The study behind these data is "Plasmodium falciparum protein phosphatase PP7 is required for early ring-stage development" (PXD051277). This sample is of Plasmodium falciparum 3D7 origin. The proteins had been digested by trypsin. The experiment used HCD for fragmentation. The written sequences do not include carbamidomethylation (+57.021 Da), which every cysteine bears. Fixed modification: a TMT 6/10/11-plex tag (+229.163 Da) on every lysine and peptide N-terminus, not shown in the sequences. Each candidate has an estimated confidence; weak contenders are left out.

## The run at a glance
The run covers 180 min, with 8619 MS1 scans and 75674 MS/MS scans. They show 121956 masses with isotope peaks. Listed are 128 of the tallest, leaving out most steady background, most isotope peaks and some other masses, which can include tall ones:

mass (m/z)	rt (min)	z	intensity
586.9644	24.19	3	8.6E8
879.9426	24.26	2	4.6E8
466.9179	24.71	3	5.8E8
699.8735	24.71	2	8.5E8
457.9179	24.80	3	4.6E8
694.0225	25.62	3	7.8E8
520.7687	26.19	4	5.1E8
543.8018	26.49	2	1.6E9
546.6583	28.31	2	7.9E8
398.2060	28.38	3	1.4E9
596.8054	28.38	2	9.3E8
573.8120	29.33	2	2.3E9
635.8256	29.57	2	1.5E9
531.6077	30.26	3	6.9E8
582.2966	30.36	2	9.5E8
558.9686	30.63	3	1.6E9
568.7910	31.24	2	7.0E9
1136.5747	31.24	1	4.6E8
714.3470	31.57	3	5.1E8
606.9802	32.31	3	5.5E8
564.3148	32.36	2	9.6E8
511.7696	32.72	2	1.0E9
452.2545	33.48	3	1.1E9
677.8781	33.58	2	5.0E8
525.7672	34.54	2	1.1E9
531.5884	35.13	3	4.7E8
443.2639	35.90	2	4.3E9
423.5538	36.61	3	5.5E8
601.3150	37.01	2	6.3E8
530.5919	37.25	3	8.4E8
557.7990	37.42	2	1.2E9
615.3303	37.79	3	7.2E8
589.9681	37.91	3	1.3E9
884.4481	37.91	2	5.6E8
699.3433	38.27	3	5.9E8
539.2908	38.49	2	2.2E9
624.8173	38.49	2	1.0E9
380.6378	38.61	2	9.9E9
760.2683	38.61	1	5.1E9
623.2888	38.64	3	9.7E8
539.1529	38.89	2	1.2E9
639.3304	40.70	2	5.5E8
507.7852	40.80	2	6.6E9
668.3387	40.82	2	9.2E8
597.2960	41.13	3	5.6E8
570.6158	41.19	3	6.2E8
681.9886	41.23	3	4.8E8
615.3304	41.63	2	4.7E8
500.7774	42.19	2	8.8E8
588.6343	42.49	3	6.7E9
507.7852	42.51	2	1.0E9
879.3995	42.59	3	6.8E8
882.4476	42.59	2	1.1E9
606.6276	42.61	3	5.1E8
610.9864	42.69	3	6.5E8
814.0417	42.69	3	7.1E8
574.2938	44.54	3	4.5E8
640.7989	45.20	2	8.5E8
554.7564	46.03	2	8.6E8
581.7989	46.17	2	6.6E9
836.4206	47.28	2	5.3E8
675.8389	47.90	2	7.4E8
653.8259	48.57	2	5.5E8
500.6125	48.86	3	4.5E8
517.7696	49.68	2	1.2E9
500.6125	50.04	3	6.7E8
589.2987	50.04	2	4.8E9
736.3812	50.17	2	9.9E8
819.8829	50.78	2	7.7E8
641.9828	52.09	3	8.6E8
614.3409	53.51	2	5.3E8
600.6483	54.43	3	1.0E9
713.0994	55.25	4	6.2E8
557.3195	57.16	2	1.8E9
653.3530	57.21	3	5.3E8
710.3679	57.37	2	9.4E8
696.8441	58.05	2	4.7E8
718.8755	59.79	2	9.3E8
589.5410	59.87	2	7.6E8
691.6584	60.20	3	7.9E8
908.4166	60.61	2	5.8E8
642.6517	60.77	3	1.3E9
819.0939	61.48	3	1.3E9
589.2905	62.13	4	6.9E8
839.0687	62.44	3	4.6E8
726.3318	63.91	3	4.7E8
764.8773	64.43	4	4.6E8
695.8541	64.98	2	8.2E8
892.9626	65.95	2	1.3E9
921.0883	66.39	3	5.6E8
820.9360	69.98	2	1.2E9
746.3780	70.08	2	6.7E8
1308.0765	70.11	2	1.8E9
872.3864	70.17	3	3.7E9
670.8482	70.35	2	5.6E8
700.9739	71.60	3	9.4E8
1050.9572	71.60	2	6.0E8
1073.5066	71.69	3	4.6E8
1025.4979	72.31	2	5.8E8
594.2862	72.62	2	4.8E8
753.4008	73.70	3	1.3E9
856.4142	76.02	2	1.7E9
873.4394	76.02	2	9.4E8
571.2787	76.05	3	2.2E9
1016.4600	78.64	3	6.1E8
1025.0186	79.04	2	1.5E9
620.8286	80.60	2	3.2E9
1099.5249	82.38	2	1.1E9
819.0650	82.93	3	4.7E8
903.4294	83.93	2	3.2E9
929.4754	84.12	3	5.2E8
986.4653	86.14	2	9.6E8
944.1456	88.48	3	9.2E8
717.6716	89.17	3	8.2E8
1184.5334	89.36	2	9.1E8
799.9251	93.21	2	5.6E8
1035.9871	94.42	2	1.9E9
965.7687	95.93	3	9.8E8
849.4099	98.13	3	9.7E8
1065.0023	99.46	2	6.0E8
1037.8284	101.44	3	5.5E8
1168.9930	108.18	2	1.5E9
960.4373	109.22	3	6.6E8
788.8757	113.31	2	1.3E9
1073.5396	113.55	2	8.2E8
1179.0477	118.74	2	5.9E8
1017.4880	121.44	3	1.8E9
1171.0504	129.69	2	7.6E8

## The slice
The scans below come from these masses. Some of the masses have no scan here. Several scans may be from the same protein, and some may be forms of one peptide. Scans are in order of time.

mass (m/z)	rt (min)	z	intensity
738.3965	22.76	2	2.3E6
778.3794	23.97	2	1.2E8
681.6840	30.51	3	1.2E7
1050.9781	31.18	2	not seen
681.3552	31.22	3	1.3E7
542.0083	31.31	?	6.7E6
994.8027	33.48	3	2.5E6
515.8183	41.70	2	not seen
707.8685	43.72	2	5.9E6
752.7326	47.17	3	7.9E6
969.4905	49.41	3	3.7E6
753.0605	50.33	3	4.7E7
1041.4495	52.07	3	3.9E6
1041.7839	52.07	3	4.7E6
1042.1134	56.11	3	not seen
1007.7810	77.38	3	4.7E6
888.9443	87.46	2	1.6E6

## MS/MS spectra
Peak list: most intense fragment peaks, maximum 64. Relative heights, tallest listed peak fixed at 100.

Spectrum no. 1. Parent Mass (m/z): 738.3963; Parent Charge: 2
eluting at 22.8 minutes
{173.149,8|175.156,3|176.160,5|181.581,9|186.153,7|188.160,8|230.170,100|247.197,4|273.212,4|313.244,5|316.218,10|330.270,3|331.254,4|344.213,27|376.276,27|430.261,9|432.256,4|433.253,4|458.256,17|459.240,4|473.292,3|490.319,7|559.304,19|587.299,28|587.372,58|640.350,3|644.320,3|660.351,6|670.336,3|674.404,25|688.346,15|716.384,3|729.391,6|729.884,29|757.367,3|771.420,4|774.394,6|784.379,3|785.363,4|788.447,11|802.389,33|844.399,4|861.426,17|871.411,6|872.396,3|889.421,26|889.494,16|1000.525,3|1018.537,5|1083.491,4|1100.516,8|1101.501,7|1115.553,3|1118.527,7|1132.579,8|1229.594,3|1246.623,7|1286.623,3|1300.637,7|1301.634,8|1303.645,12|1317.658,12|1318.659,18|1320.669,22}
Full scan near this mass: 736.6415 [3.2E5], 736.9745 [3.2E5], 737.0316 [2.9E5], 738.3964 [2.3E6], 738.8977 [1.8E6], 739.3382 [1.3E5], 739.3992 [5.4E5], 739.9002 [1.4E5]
Explained peaks: 230.170 = intact tag | 316.218 = a1 | 344.213 = b1 | 376.276 = y1 | 430.261 = a2 | 458.256 = b2 | 473.292 = y2-NH3 | 490.319 = y2 | 559.304 = a3 | 587.299 = b3 | 587.372 = y3 | 660.351 = a4 | 670.336 = b4-H2O | 674.404 = y4 | 688.346 = b4 | 729.391 = precursor-H2O++ | 729.884 = precursor-NH3++ | 771.420 = y5-NH3 | 774.394 = a5 | 784.379 = b5-H2O | 785.363 = b5-NH3 | 788.447 = y5 | 802.389 = b5 | 861.426 = a6 | 871.411 = b6-H2O | 872.396 = b6-NH3 | 889.421 = b6 | 889.494 = y6 | 1000.525 = y7-H2O | 1018.537 = y7 | 1083.491 = b8-NH3 | 1100.516 = b8 | 1115.553 = y8-NH3 | 1132.579 = y8
Proposed sequence: NNETNSPNK
Confidence: confident
From: Heat shock protein 110 (PF3D7_0708800, Q8IC01)

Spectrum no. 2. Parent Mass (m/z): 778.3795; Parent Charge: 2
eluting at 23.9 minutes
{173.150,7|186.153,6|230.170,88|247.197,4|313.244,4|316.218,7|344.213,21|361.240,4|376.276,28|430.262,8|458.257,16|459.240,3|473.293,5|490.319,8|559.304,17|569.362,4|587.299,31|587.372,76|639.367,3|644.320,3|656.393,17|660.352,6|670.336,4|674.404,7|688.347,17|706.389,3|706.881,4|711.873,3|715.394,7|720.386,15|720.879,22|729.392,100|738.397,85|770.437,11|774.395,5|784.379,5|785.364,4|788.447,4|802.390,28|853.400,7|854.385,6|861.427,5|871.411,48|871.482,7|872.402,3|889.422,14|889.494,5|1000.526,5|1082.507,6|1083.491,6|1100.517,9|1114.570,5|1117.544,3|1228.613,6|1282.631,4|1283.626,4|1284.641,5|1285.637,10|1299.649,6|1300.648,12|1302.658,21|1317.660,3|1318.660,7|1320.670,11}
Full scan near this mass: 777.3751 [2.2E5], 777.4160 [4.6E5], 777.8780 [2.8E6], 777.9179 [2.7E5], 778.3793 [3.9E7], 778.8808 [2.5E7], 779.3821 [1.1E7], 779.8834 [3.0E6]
Against scan 1, this peptide measures about 79.97 Da heavier. Shared peaks include that scan's b1, b2, b3, b4, b5, y1, y2 and y3.
Explained peaks: 230.170 = intact tag | 316.218 = a1 | 344.213 = b1 | 376.276 = y1 | 430.262 = a2 | 458.257 = b2 | 473.293 = y2-NH3 | 490.319 = y2 | 559.304 = a3 | 569.362 = y3-H2O | 587.299 = b3 | 587.372 = y3 | 656.393 = y4-H3PO4 | 660.352 = a4 | 670.336 = b4-H2O | 688.347 = b4 | 729.392 = precursor-H3PO4++ | 770.437 = y5-H3PO4 | 774.395 = a5 | 784.379 = b5-H2O | 785.364 = b5-NH3 | 802.390 = b5 | 871.411 = b6-H3PO4 | 871.482 = y6-H3PO4 | 1000.526 = y7-H3PO4 | 1082.507 = b8-H3PO4 | 1114.570 = y8-H3PO4
Proposed sequence: NNETNS[Phospho]PNK
Confidence: confident
From: Heat shock protein 110 (PF3D7_0708800, Q8IC01)

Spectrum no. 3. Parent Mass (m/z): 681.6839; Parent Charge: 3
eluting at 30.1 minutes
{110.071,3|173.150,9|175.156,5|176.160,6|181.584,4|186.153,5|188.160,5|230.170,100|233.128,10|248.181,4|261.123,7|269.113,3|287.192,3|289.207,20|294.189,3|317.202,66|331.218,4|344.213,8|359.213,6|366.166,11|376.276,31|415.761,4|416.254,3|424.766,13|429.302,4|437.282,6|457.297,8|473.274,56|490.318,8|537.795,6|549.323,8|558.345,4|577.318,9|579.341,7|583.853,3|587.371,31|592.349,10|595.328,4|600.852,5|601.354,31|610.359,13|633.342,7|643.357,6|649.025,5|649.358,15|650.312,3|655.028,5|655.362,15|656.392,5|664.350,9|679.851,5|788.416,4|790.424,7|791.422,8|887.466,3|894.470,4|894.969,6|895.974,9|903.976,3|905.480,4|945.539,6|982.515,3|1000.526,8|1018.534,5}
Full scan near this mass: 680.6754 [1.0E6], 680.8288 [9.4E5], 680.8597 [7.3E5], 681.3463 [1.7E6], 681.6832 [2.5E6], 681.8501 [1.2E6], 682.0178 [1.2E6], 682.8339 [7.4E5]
Explained peaks: 230.170 = intact tag | 294.189 = y3++ | 331.218 = a1 | 359.213 = b1 | 376.276 = y1 | 415.761 = b3++ | 473.274 = b4++ | 490.318 = y2 | 537.795 = b5++ | 587.371 = y3 | 649.025 = precursor-H3PO4+++ | 656.392 = y4-H2O | 679.851 = b8-H3PO4++ | 945.539 = b4 | 1000.526 = y7-H3PO4
Proposed sequence: EKNN[Deamidated]ET[Phospho]NSPNK
Confidence: doubtful
From: Heat shock protein 110 (PF3D7_0708800, Q8IC01), if the peptide is right

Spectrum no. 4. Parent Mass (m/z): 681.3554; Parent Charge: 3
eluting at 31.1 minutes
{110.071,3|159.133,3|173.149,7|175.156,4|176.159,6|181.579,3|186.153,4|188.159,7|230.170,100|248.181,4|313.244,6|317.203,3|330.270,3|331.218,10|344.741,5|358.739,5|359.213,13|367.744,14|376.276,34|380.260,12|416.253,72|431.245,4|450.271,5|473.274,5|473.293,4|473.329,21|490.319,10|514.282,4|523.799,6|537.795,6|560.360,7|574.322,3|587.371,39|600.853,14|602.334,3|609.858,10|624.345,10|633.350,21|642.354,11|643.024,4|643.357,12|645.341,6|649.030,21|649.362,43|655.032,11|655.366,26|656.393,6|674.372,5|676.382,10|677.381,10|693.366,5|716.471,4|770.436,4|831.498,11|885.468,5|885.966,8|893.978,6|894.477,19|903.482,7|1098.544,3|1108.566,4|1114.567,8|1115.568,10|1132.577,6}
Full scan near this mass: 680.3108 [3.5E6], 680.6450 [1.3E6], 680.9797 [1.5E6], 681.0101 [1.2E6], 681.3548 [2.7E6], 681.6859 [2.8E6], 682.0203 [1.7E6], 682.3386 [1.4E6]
Compared with scan 2, the neutral mass is about 486.30 Da heavier. Recurring here: scan 2's y1, y2 and y3.
Explained peaks: 230.170 = intact tag | 331.218 = a1 | 358.739 = b2++ | 359.213 = b1 | 376.276 = y1 | 473.293 = y2-NH3 | 490.319 = y2 | 587.371 = y3 | 656.393 = y4-H3PO4 | 716.471 = b2 | 770.436 = y5-H3PO4 | 1114.567 = y8-H3PO4 | 1115.568 = y8-H3PO4 isotope
Proposed sequence: EKNNETNS[Phospho]PNK
Confidence: leaning
From: Heat shock protein 110 (PF3D7_0708800, Q8IC01), if the peptide is right

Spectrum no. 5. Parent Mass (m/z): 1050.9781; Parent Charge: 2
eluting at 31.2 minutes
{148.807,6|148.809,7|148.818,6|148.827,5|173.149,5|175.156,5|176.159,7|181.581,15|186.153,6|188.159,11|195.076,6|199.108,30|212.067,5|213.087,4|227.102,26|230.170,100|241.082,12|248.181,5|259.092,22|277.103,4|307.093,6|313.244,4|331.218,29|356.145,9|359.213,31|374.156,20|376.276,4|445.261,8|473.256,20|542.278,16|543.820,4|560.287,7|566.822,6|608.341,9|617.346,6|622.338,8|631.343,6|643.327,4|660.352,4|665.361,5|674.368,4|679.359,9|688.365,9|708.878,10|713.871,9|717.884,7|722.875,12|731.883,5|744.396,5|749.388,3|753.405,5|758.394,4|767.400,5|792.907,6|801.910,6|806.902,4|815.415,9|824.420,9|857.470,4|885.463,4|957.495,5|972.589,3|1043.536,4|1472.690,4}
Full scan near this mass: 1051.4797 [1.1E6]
Explained peaks: 230.170 = intact tag | 259.092 = y2-H2O | 277.103 = y2 | 331.218 = a1 | 356.145 = y3-H2O | 359.213 = b1 | 374.156 = y3 | 445.261 = a2 | 473.256 = b2 | 542.278 = b3-H2O | 560.287 = b3 | 622.338 = b7-H2O++ | 631.343 = b7++ | 643.327 = b4-H2O | 679.359 = b8-H2O++ | 688.365 = b8++ | 722.875 = b9-H3PO4++ | 758.394 = b10-H3PO4++ | 815.415 = b11-H3PO4++
Proposed sequence: ENSTKNENS[Phospho]ANPEE
Confidence: fairly confident
Alternative assignments: ENST[Phospho]KNENSANPEE - doubtful
Same sequence; the site is what is uncertain.
From: Heat shock protein 110 (PF3D7_0708800, Q8IC01)

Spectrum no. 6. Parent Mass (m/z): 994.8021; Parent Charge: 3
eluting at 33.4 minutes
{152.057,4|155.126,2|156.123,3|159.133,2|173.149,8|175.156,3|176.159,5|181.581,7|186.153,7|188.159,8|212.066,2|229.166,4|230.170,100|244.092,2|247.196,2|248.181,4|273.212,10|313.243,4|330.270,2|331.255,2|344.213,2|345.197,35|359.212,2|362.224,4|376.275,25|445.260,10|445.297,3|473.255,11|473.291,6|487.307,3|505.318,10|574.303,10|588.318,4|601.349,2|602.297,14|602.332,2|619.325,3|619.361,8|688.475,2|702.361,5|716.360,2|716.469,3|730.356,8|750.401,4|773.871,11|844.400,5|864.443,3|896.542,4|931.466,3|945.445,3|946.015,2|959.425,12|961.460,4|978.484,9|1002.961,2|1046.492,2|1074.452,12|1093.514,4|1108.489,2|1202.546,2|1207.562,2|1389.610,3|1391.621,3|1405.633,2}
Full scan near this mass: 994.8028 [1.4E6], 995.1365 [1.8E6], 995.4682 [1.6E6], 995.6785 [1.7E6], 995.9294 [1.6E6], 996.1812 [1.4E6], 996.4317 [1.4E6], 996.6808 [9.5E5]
Explained peaks: 230.170 = intact tag | 244.092 = internal DQ | 345.197 = b1 | 376.275 = y1 | 445.260 = a2 | 445.297 = internal DK-CO | 473.255 = b2 | 473.291 = internal DK | 487.307 = y2-H2O | 505.318 = y2 | 574.303 = a3 | 588.318 = internal DDK | 601.349 = y3-H2O | 602.297 = b3 | 602.332 = y3-NH3 | 619.361 = y3 | 702.361 = a4 | 716.360 = b8++ | 730.356 = b4 | 750.401 = y4 | 773.871 = b9++ | 844.400 = b5 | 864.443 = y5 | 945.445 = b12++ | 959.425 = b6 | 961.460 = y6-NH3 | 978.484 = y6 | 1002.961 = b13++ | 1074.452 = b7 | 1093.514 = y7 | 1108.489 = b15-NH3++ | 1207.562 = y8
Proposed sequence: DQEQNDDKDQTNDNNMNEK
Confidence: confident
From: Heat shock protein 110 (PF3D7_0708800, Q8IC01)

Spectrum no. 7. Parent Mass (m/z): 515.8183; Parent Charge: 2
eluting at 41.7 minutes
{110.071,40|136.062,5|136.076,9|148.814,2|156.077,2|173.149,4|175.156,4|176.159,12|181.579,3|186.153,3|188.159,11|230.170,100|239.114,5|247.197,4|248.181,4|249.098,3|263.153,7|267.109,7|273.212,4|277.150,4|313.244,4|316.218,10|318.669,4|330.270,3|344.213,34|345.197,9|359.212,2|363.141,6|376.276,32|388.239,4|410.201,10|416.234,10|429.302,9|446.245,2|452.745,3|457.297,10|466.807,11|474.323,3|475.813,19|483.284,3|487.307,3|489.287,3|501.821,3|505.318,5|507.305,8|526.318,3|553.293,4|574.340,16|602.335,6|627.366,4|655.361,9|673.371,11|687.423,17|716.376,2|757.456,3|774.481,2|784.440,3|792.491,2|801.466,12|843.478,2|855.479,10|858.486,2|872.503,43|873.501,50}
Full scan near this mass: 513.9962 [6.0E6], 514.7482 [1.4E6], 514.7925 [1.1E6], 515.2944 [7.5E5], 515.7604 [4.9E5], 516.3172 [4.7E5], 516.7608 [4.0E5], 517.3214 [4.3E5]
Explained peaks: nothing assigned
Proposed sequence: no reliable match

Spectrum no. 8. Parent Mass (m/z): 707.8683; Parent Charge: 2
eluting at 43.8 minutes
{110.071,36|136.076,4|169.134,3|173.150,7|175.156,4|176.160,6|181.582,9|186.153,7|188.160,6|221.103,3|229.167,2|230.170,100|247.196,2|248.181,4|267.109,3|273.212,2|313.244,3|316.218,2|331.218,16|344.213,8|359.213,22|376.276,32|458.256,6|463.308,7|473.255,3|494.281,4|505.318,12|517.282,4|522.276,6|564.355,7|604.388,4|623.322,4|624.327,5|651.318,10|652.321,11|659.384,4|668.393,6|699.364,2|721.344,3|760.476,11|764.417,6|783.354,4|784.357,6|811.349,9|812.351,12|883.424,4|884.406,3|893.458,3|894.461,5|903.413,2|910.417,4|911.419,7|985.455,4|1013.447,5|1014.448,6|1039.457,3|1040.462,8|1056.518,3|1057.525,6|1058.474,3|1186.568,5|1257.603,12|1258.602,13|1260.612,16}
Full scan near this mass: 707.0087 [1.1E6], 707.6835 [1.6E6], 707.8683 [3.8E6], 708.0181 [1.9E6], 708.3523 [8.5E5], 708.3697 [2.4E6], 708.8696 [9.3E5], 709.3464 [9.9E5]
Explained peaks: 136.076 = immonium Y | 230.170 = intact tag | 331.218 = a1 | 359.213 = b1 | 376.276 = y1 | 494.281 = a2 | 505.318 = y2 | 522.276 = b2 | 604.388 = y3 | 623.322 = a3 | 651.318 = b3 | 764.417 = y4 | 783.354 = a4 | 811.349 = b4 | 893.458 = y5 | 910.417 = b5 | 1039.457 = b6 | 1056.518 = y6
Proposed sequence: EYECVEK
Confidence: confident
From: Heat shock protein 110 (PF3D7_0708800, Q8IC01)

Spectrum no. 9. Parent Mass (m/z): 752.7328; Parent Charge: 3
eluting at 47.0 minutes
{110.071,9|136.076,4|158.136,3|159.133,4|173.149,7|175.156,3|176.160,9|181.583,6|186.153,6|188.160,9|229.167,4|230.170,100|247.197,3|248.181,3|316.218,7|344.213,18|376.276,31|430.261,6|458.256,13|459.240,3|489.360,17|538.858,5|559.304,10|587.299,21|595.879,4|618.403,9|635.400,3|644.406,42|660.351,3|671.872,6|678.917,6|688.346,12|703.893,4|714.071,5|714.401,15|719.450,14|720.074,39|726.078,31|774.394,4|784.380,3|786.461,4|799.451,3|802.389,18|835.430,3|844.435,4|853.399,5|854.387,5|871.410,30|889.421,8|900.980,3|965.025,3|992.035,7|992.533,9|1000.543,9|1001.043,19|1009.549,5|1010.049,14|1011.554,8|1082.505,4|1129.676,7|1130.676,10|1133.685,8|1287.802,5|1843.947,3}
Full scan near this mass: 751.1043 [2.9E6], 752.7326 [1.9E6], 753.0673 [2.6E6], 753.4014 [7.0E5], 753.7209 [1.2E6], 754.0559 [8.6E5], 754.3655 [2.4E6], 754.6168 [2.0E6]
Relative to scan 2, this peptide measures about 700.43 Da heavier. Shared peaks include that scan's b1, b2, b3, b4, b5 and y1. Moved by the same mass: that scan's y3 to 1287.802 (y7 here).
Explained peaks: 230.170 = intact tag | 316.218 = a1 | 344.213 = b1 | 376.276 = y1 | 430.261 = a2 | 458.256 = b2 | 489.360 = y2 | 538.858 = y5++ | 559.304 = a3 | 587.299 = b3 | 595.879 = y6++ | 618.403 = y3 | 635.400 = y7-H2O++ | 644.406 = y7++ | 660.351 = a4 | 678.917 = y8-H3PO4++ | 688.346 = b4 | 719.450 = y4 | 720.074 = precursor-H3PO4+++ | 774.394 = a5 | 784.380 = b5-H2O | 786.461 = y10-H3PO4++ | 799.451 = internal PNKTE | 802.389 = b5 | 835.430 = b11-H3PO4++ | 871.410 = b6-H3PO4 | 1082.505 = b8-H3PO4 | 1287.802 = y7
Proposed sequence: NNETNS[Phospho]PNKTELK
Confidence: confident
From: Heat shock protein 110 (PF3D7_0708800, Q8IC01)

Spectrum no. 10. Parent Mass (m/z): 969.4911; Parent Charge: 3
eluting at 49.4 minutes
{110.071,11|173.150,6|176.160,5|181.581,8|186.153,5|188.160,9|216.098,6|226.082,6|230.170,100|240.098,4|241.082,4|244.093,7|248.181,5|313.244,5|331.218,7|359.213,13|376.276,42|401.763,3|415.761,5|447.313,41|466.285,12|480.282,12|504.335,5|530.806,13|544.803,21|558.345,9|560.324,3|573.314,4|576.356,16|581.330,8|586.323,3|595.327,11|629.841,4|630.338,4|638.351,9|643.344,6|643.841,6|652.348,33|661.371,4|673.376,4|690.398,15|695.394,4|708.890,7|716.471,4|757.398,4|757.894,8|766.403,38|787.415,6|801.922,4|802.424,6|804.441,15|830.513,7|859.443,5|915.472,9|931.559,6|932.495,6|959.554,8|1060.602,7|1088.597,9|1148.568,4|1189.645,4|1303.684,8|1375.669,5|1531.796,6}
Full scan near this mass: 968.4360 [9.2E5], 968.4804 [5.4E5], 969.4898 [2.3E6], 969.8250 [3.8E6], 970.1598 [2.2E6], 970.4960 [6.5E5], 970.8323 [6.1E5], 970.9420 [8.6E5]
Explained peaks: 216.098 = internal TN | 226.082 = internal NE-H2O | 230.170 = intact tag | 244.093 = internal NE | 331.218 = a1 | 359.213 = b1 | 376.276 = y1 | 415.761 = b3++ | 447.313 = y2 | 480.282 = b4++ | 544.803 = b5++ | 558.345 = y3-H2O | 576.356 = y3 | 586.323 = b6-H2O++ | 595.327 = b6++ | 643.344 = b7-H2O++ | 643.841 = b7-NH3++ | 652.348 = b7++ | 673.376 = y4-NH3 | 690.398 = y4 | 708.890 = b8++ | 716.471 = b2 | 757.398 = b9-H2O++ | 757.894 = b9-NH3++ | 766.403 = b9++ | 787.415 = y5-NH3 | 801.922 = b10++ | 802.424 = b10++ isotope | 804.441 = y5 | 830.513 = b3 | 915.472 = y6-NH3 | 931.559 = a4 | 932.495 = y6 | 959.554 = b4 | 1060.602 = a5 | 1088.597 = b5 | 1189.645 = b6 | 1303.684 = b7 | 1375.669 = y10 | 1531.796 = b9
Proposed sequence: EKNEETNLDANEEQNNEAK
Confidence: confident
From: Heat shock protein 110 (PF3D7_0708800, Q8IC01)

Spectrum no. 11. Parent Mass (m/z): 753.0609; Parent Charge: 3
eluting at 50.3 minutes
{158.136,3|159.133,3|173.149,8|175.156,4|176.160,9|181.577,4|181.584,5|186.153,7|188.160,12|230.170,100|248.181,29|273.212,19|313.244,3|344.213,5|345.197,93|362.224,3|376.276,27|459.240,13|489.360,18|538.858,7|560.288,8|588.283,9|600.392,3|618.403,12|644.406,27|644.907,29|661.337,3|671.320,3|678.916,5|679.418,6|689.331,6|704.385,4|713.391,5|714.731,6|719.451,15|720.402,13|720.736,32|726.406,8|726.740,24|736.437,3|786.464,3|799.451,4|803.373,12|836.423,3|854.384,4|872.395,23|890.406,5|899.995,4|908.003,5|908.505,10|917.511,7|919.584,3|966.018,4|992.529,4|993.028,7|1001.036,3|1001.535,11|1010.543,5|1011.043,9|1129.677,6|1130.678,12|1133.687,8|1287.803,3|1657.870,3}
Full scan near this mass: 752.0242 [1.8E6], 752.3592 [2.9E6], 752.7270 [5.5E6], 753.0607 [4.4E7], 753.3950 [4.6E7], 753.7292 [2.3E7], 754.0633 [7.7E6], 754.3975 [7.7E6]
Relative to scan 9, this peptide measures about 0.98 Da heavier. The peaks in common include that scan's y1, y2, y3, y4, y5++, y7 and y7++. Moved by the same mass: scan 9's b1 to 345.197, b2 to 459.240, b3 to 588.283.
Explained peaks: 230.170 = intact tag | 345.197 = b1 | 376.276 = y1 | 459.240 = b2 | 489.360 = y2 | 538.858 = y5++ | 560.288 = a3 | 588.283 = b3 | 600.392 = y3-H2O | 618.403 = y3 | 644.406 = y7++ | 644.907 = y7++ isotope | 671.320 = b4-H3PO4 | 678.916 = y8-H2O++ | 679.418 = y8-H2O++ isotope | 719.451 = y4 | 720.402 = precursor-H3PO4+++ | 720.736 = precursor-H3PO4+++ isotope | 736.437 = y9-NH3++ | 786.464 = y10-H3PO4++ | 799.451 = internal PNKTE | 872.395 = b6-H3PO4 | 908.003 = y12-H3PO4++ | 908.505 = y12-H3PO4++ isotope | 1287.803 = y7
Proposed sequence: N[Deamidated]NET[Phospho]NSPNKTELK
Confidence: leaning
Alternative assignments: NN[Deamidated]ET[Phospho]NSPNKTELK - doubtful
From: Heat shock protein 110 (PF3D7_0708800, Q8IC01)

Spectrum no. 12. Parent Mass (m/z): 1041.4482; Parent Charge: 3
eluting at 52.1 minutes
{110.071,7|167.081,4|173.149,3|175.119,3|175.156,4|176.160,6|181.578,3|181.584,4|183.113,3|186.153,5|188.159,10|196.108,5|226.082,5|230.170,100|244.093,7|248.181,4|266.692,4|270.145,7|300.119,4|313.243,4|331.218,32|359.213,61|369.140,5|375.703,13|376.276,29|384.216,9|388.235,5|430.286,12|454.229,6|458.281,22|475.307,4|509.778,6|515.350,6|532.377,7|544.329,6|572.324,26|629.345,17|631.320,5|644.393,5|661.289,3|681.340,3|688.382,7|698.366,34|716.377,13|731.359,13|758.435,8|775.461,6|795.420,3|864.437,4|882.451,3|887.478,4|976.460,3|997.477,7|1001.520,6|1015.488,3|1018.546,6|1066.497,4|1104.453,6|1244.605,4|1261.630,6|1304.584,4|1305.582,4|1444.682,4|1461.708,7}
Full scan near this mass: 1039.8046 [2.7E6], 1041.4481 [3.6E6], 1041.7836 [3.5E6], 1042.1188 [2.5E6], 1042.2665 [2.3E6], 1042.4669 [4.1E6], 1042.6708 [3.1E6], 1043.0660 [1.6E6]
Explained peaks: 226.082 = internal EN-H2O | 230.170 = intact tag | 244.093 = internal EN | 266.692 = y2++ | 359.213 = b1 | 376.276 = y1 | 388.235 = y4++ | 430.286 = a2 | 458.281 = b2 | 509.778 = y6++ | 515.350 = y2-NH3 | 532.377 = y2 | 544.329 = a3 | 572.324 = b3 | 629.345 = b4 | 631.320 = y8++ | 644.393 = y3-NH3 | 688.382 = a5 | 698.366 = b5-H2O | 716.377 = b5 | 731.359 = y10++ | 758.435 = y4-NH3 | 775.461 = y4 | 795.420 = b6-H2O | 882.451 = b7-H3PO4 | 887.478 = y5-NH3 | 997.477 = b8-H3PO4 | 1001.520 = y6-NH3 | 1018.546 = y6 | 1244.605 = y8-NH3 | 1261.630 = y8 | 1444.682 = y10-NH3 | 1461.708 = y10
Proposed sequence: EVNGSPS[Phospho]DS[Phospho]LNGDAENENENERK
Confidence: leaning
Alternative assignments: EVNGS[Phospho]PSDS[Phospho]LNGDAENENENERK - doubtful
Same sequence; the site is what is uncertain.
From: FYVE and coiled-coil domain-containing protein (PF3D7_1460100, Q8IKN0)

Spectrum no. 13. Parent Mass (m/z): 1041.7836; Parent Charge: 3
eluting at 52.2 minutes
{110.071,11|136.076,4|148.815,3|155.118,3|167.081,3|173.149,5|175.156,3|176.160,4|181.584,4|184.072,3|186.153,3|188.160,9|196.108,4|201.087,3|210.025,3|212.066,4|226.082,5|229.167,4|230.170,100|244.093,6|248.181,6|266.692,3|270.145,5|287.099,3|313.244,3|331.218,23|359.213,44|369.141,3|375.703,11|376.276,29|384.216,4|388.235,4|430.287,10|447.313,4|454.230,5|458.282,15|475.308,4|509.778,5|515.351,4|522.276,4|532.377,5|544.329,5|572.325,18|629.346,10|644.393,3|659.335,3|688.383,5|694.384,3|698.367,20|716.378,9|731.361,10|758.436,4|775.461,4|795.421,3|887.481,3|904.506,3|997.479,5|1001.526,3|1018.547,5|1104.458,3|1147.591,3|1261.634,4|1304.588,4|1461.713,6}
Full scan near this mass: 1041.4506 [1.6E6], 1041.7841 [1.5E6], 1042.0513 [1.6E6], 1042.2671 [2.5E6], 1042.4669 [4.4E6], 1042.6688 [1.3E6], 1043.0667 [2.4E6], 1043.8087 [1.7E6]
Explained peaks: 201.087 = internal AE | 226.082 = internal EN-H2O | 230.170 = intact tag | 244.093 = internal EN | 266.692 = y2++ | 287.099 = internal NGD | 331.218 = y3++ | 359.213 = b1 | 376.276 = y1 | 388.235 = y4++ | 430.287 = a2 | 458.282 = b2 | 509.778 = y6++ | 515.351 = y2-NH3 | 532.377 = y2 | 544.329 = a3 | 572.325 = b3 | 629.346 = b4 | 644.393 = y3-NH3 | 688.383 = a5 | 698.367 = b5-H2O | 716.378 = b5 | 731.361 = y10++ | 758.436 = y4-NH3 | 775.461 = y4 | 795.421 = b6-H2O | 887.481 = y5-NH3 | 904.506 = y5 | 997.479 = b8-H3PO4 | 1001.526 = y6-NH3 | 1018.547 = y6 | 1147.591 = y7 | 1261.634 = y8 | 1461.713 = y10
Proposed sequence: EVNGSPS[Phospho]DS[Phospho]LNGDAENENENERK picked at isotope +1
Confidence: leaning
Alternative assignments: EVNGS[Phospho]PSDS[Phospho]LNGDAENENENERK picked at isotope +1 - doubtful
Same sequence; the site is what is uncertain.
From: FYVE and coiled-coil domain-containing protein (PF3D7_1460100, Q8IKN0)

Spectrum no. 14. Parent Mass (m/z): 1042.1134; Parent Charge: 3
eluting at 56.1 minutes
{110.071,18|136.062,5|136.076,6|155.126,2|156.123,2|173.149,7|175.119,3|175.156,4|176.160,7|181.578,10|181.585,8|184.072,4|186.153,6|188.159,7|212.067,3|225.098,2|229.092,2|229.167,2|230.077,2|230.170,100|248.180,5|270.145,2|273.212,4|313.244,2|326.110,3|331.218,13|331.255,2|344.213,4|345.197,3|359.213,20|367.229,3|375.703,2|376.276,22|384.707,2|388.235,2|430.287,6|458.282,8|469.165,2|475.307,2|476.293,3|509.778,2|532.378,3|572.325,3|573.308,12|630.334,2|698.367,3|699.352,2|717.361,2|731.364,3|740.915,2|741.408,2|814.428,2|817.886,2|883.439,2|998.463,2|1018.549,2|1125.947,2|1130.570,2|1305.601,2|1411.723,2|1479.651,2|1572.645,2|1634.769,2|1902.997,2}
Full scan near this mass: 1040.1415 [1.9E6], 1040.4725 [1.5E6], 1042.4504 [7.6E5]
Explained peaks: 230.170 = intact tag | 331.218 = y3++ | 359.213 = b1 | 376.276 = y1 | 388.235 = y4++ | 430.287 = a2 | 458.282 = b2 | 509.778 = y6++ | 532.378 = y2 | 573.308 = b3 | 630.334 = b4 | 699.352 = b5-H3PO4 | 731.364 = y10++ | 1018.549 = y6 | 1130.570 = y7-NH3
Proposed sequence: EVN[Deamidated]GS[Phospho]PS[Phospho]DSLNGDAENENENERK picked at isotope +1
Confidence: fairly confident
From: FYVE and coiled-coil domain-containing protein (PF3D7_1460100, Q8IKN0)

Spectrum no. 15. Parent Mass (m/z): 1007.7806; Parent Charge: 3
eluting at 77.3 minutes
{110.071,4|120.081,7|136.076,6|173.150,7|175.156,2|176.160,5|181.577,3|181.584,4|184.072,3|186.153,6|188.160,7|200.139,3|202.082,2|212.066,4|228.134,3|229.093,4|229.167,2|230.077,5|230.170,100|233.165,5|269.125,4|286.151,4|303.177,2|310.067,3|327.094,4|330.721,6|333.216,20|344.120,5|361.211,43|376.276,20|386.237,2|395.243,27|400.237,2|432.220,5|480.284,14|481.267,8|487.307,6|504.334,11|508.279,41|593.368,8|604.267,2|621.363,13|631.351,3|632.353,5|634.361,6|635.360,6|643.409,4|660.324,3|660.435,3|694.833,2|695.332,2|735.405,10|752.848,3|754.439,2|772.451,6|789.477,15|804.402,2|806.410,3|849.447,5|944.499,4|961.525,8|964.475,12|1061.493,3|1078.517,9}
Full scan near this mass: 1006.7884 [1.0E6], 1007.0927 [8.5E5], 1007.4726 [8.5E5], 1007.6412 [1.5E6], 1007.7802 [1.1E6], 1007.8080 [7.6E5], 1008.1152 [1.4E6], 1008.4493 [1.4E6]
Explained peaks: 120.081 = immonium F | 200.139 = internal IN-CO | 202.082 = internal ND-CO | 228.134 = internal IN | 229.093 = internal NN | 230.077 = internal ND | 230.170 = intact tag | 286.151 = internal ER | 330.721 = y3++ | 333.216 = a1 | 344.120 = internal NND | 361.211 = b1 | 376.276 = y1 | 386.237 = y4-H2O++ | 395.243 = y4++ | 480.284 = a2 | 481.267 = y6++ | 487.307 = y2-NH3 | 504.334 = y2 | 508.279 = b2 | 593.368 = a3 | 621.363 = b3 | 643.409 = y3-NH3 | 660.324 = y9++ | 660.435 = y3 | 694.833 = y10-H3PO4++ | 695.332 = y10-H3PO4++ isotope | 735.405 = b4 | 772.451 = y4-NH3 | 789.477 = y4 | 849.447 = b5 | 944.499 = y6-NH3 | 961.525 = y6 | 964.475 = b6 | 1061.493 = b7-NH3 | 1078.517 = b7
Proposed sequence: MFINNDNINDDS[Phospho]NEDGDERQK
Confidence: confident
From: Asparagine synthase (PF3D7_1324000, Q8IE77)

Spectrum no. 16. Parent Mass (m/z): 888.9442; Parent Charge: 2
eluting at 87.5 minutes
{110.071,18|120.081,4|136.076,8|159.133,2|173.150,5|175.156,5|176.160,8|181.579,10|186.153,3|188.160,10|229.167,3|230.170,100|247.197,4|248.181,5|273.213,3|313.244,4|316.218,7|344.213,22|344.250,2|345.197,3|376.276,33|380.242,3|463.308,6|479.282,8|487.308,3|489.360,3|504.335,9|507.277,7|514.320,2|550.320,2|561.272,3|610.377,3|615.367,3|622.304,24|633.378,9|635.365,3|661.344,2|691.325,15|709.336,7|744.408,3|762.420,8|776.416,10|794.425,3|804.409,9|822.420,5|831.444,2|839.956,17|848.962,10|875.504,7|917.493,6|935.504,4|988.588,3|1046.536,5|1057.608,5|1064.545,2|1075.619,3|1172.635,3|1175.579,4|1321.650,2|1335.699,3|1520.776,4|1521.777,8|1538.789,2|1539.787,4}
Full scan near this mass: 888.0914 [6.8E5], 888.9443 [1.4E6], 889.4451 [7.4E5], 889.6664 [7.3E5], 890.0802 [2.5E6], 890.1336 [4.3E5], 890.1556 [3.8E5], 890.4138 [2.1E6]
Explained peaks: 136.076 = immonium Y | 230.170 = intact tag | 316.218 = a1 | 344.213 = b1 | 376.276 = y1 | 479.282 = a2 | 487.308 = y2-NH3 | 504.335 = y2 | 507.277 = b2 | 615.367 = y3-H2O | 622.304 = b3 | 633.378 = y3 | 691.325 = b4-H3PO4 | 744.408 = y4-H2O | 762.420 = y4 | 804.409 = b5-H3PO4 | 839.956 = precursor-H3PO4++ | 875.504 = y5 | 917.493 = b6-H3PO4 | 988.588 = y6 | 1046.536 = b7-H3PO4 | 1057.608 = y7-H3PO4 | 1172.635 = y8-H3PO4 | 1175.579 = b8-H3PO4 | 1335.699 = y9-H3PO4
Proposed sequence: NYDS[Phospho]IIEEQK
Confidence: confident
From: FYVE and coiled-coil domain-containing protein (PF3D7_1460100, Q8IKN0)

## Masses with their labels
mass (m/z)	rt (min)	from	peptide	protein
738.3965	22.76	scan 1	NNETNSPNK	Heat shock protein 110 (Q8IC01)
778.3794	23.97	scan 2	NNETNS[Phospho]PNK	Heat shock protein 110 (Q8IC01)
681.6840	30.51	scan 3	EKNN[Deamidated]ET[Phospho]NSPNK (only a guess)	Heat shock protein 110 (Q8IC01), if the peptide is right
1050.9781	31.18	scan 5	ENSTKNENS[Phospho]ANPEE (site uncertain)	Heat shock protein 110 (Q8IC01)
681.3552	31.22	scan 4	EKNNETNS[Phospho]PNK (uncertain)	Heat shock protein 110 (Q8IC01), if the peptide is right
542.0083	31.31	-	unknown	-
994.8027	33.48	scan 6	DQEQNDDKDQTNDNNMNEK	Heat shock protein 110 (Q8IC01)
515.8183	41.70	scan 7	unknown	-
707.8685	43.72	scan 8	EYECVEK	Heat shock protein 110 (Q8IC01)
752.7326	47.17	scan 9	NNETNS[Phospho]PNKTELK	Heat shock protein 110 (Q8IC01)
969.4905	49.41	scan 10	EKNEETNLDANEEQNNEAK	Heat shock protein 110 (Q8IC01)
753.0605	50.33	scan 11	N[Deamidated]NET[Phospho]NSPNKTELK (uncertain)	Heat shock protein 110 (Q8IC01)
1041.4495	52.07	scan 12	EVNGSPS[Phospho]DS[Phospho]LNGDAENENENERK (site uncertain)	FYVE and coiled-coil domain-containing protein (Q8IKN0)
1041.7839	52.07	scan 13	EVNGSPS[Phospho]DS[Phospho]LNGDAENENENERK picked at isotope +1 (site uncertain)	FYVE and coiled-coil domain-containing protein (Q8IKN0)
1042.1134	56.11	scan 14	EVN[Deamidated]GS[Phospho]PS[Phospho]DSLNGDAENENENERK picked at isotope +1	FYVE and coiled-coil domain-containing protein (Q8IKN0)
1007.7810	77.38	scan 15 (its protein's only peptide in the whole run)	MFINNDNINDDS[Phospho]NEDGDERQK	Asparagine synthase (Q8IE77) (rests on one peptide)
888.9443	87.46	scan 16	NYDS[Phospho]IIEEQK	FYVE and coiled-coil domain-containing protein (Q8IKN0)

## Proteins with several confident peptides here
- Scans 1, 2, 5, 6, 8, 9, 10 and 11: 6 peptides of Heat shock protein 110 (PF3D7_0708800, Q8IC01). These scans cover residues 421-427, 557-575, 584-596, 836-854 and 860-873 of its 873 residues. Scans 3 and 4 may belong here too.
- Scans 12, 13, 14 and 16: 2 peptides of FYVE and coiled-coil domain-containing protein (PF3D7_1460100, Q8IKN0). These scans cover residues 8-30 and 175-184 of its 325 residues.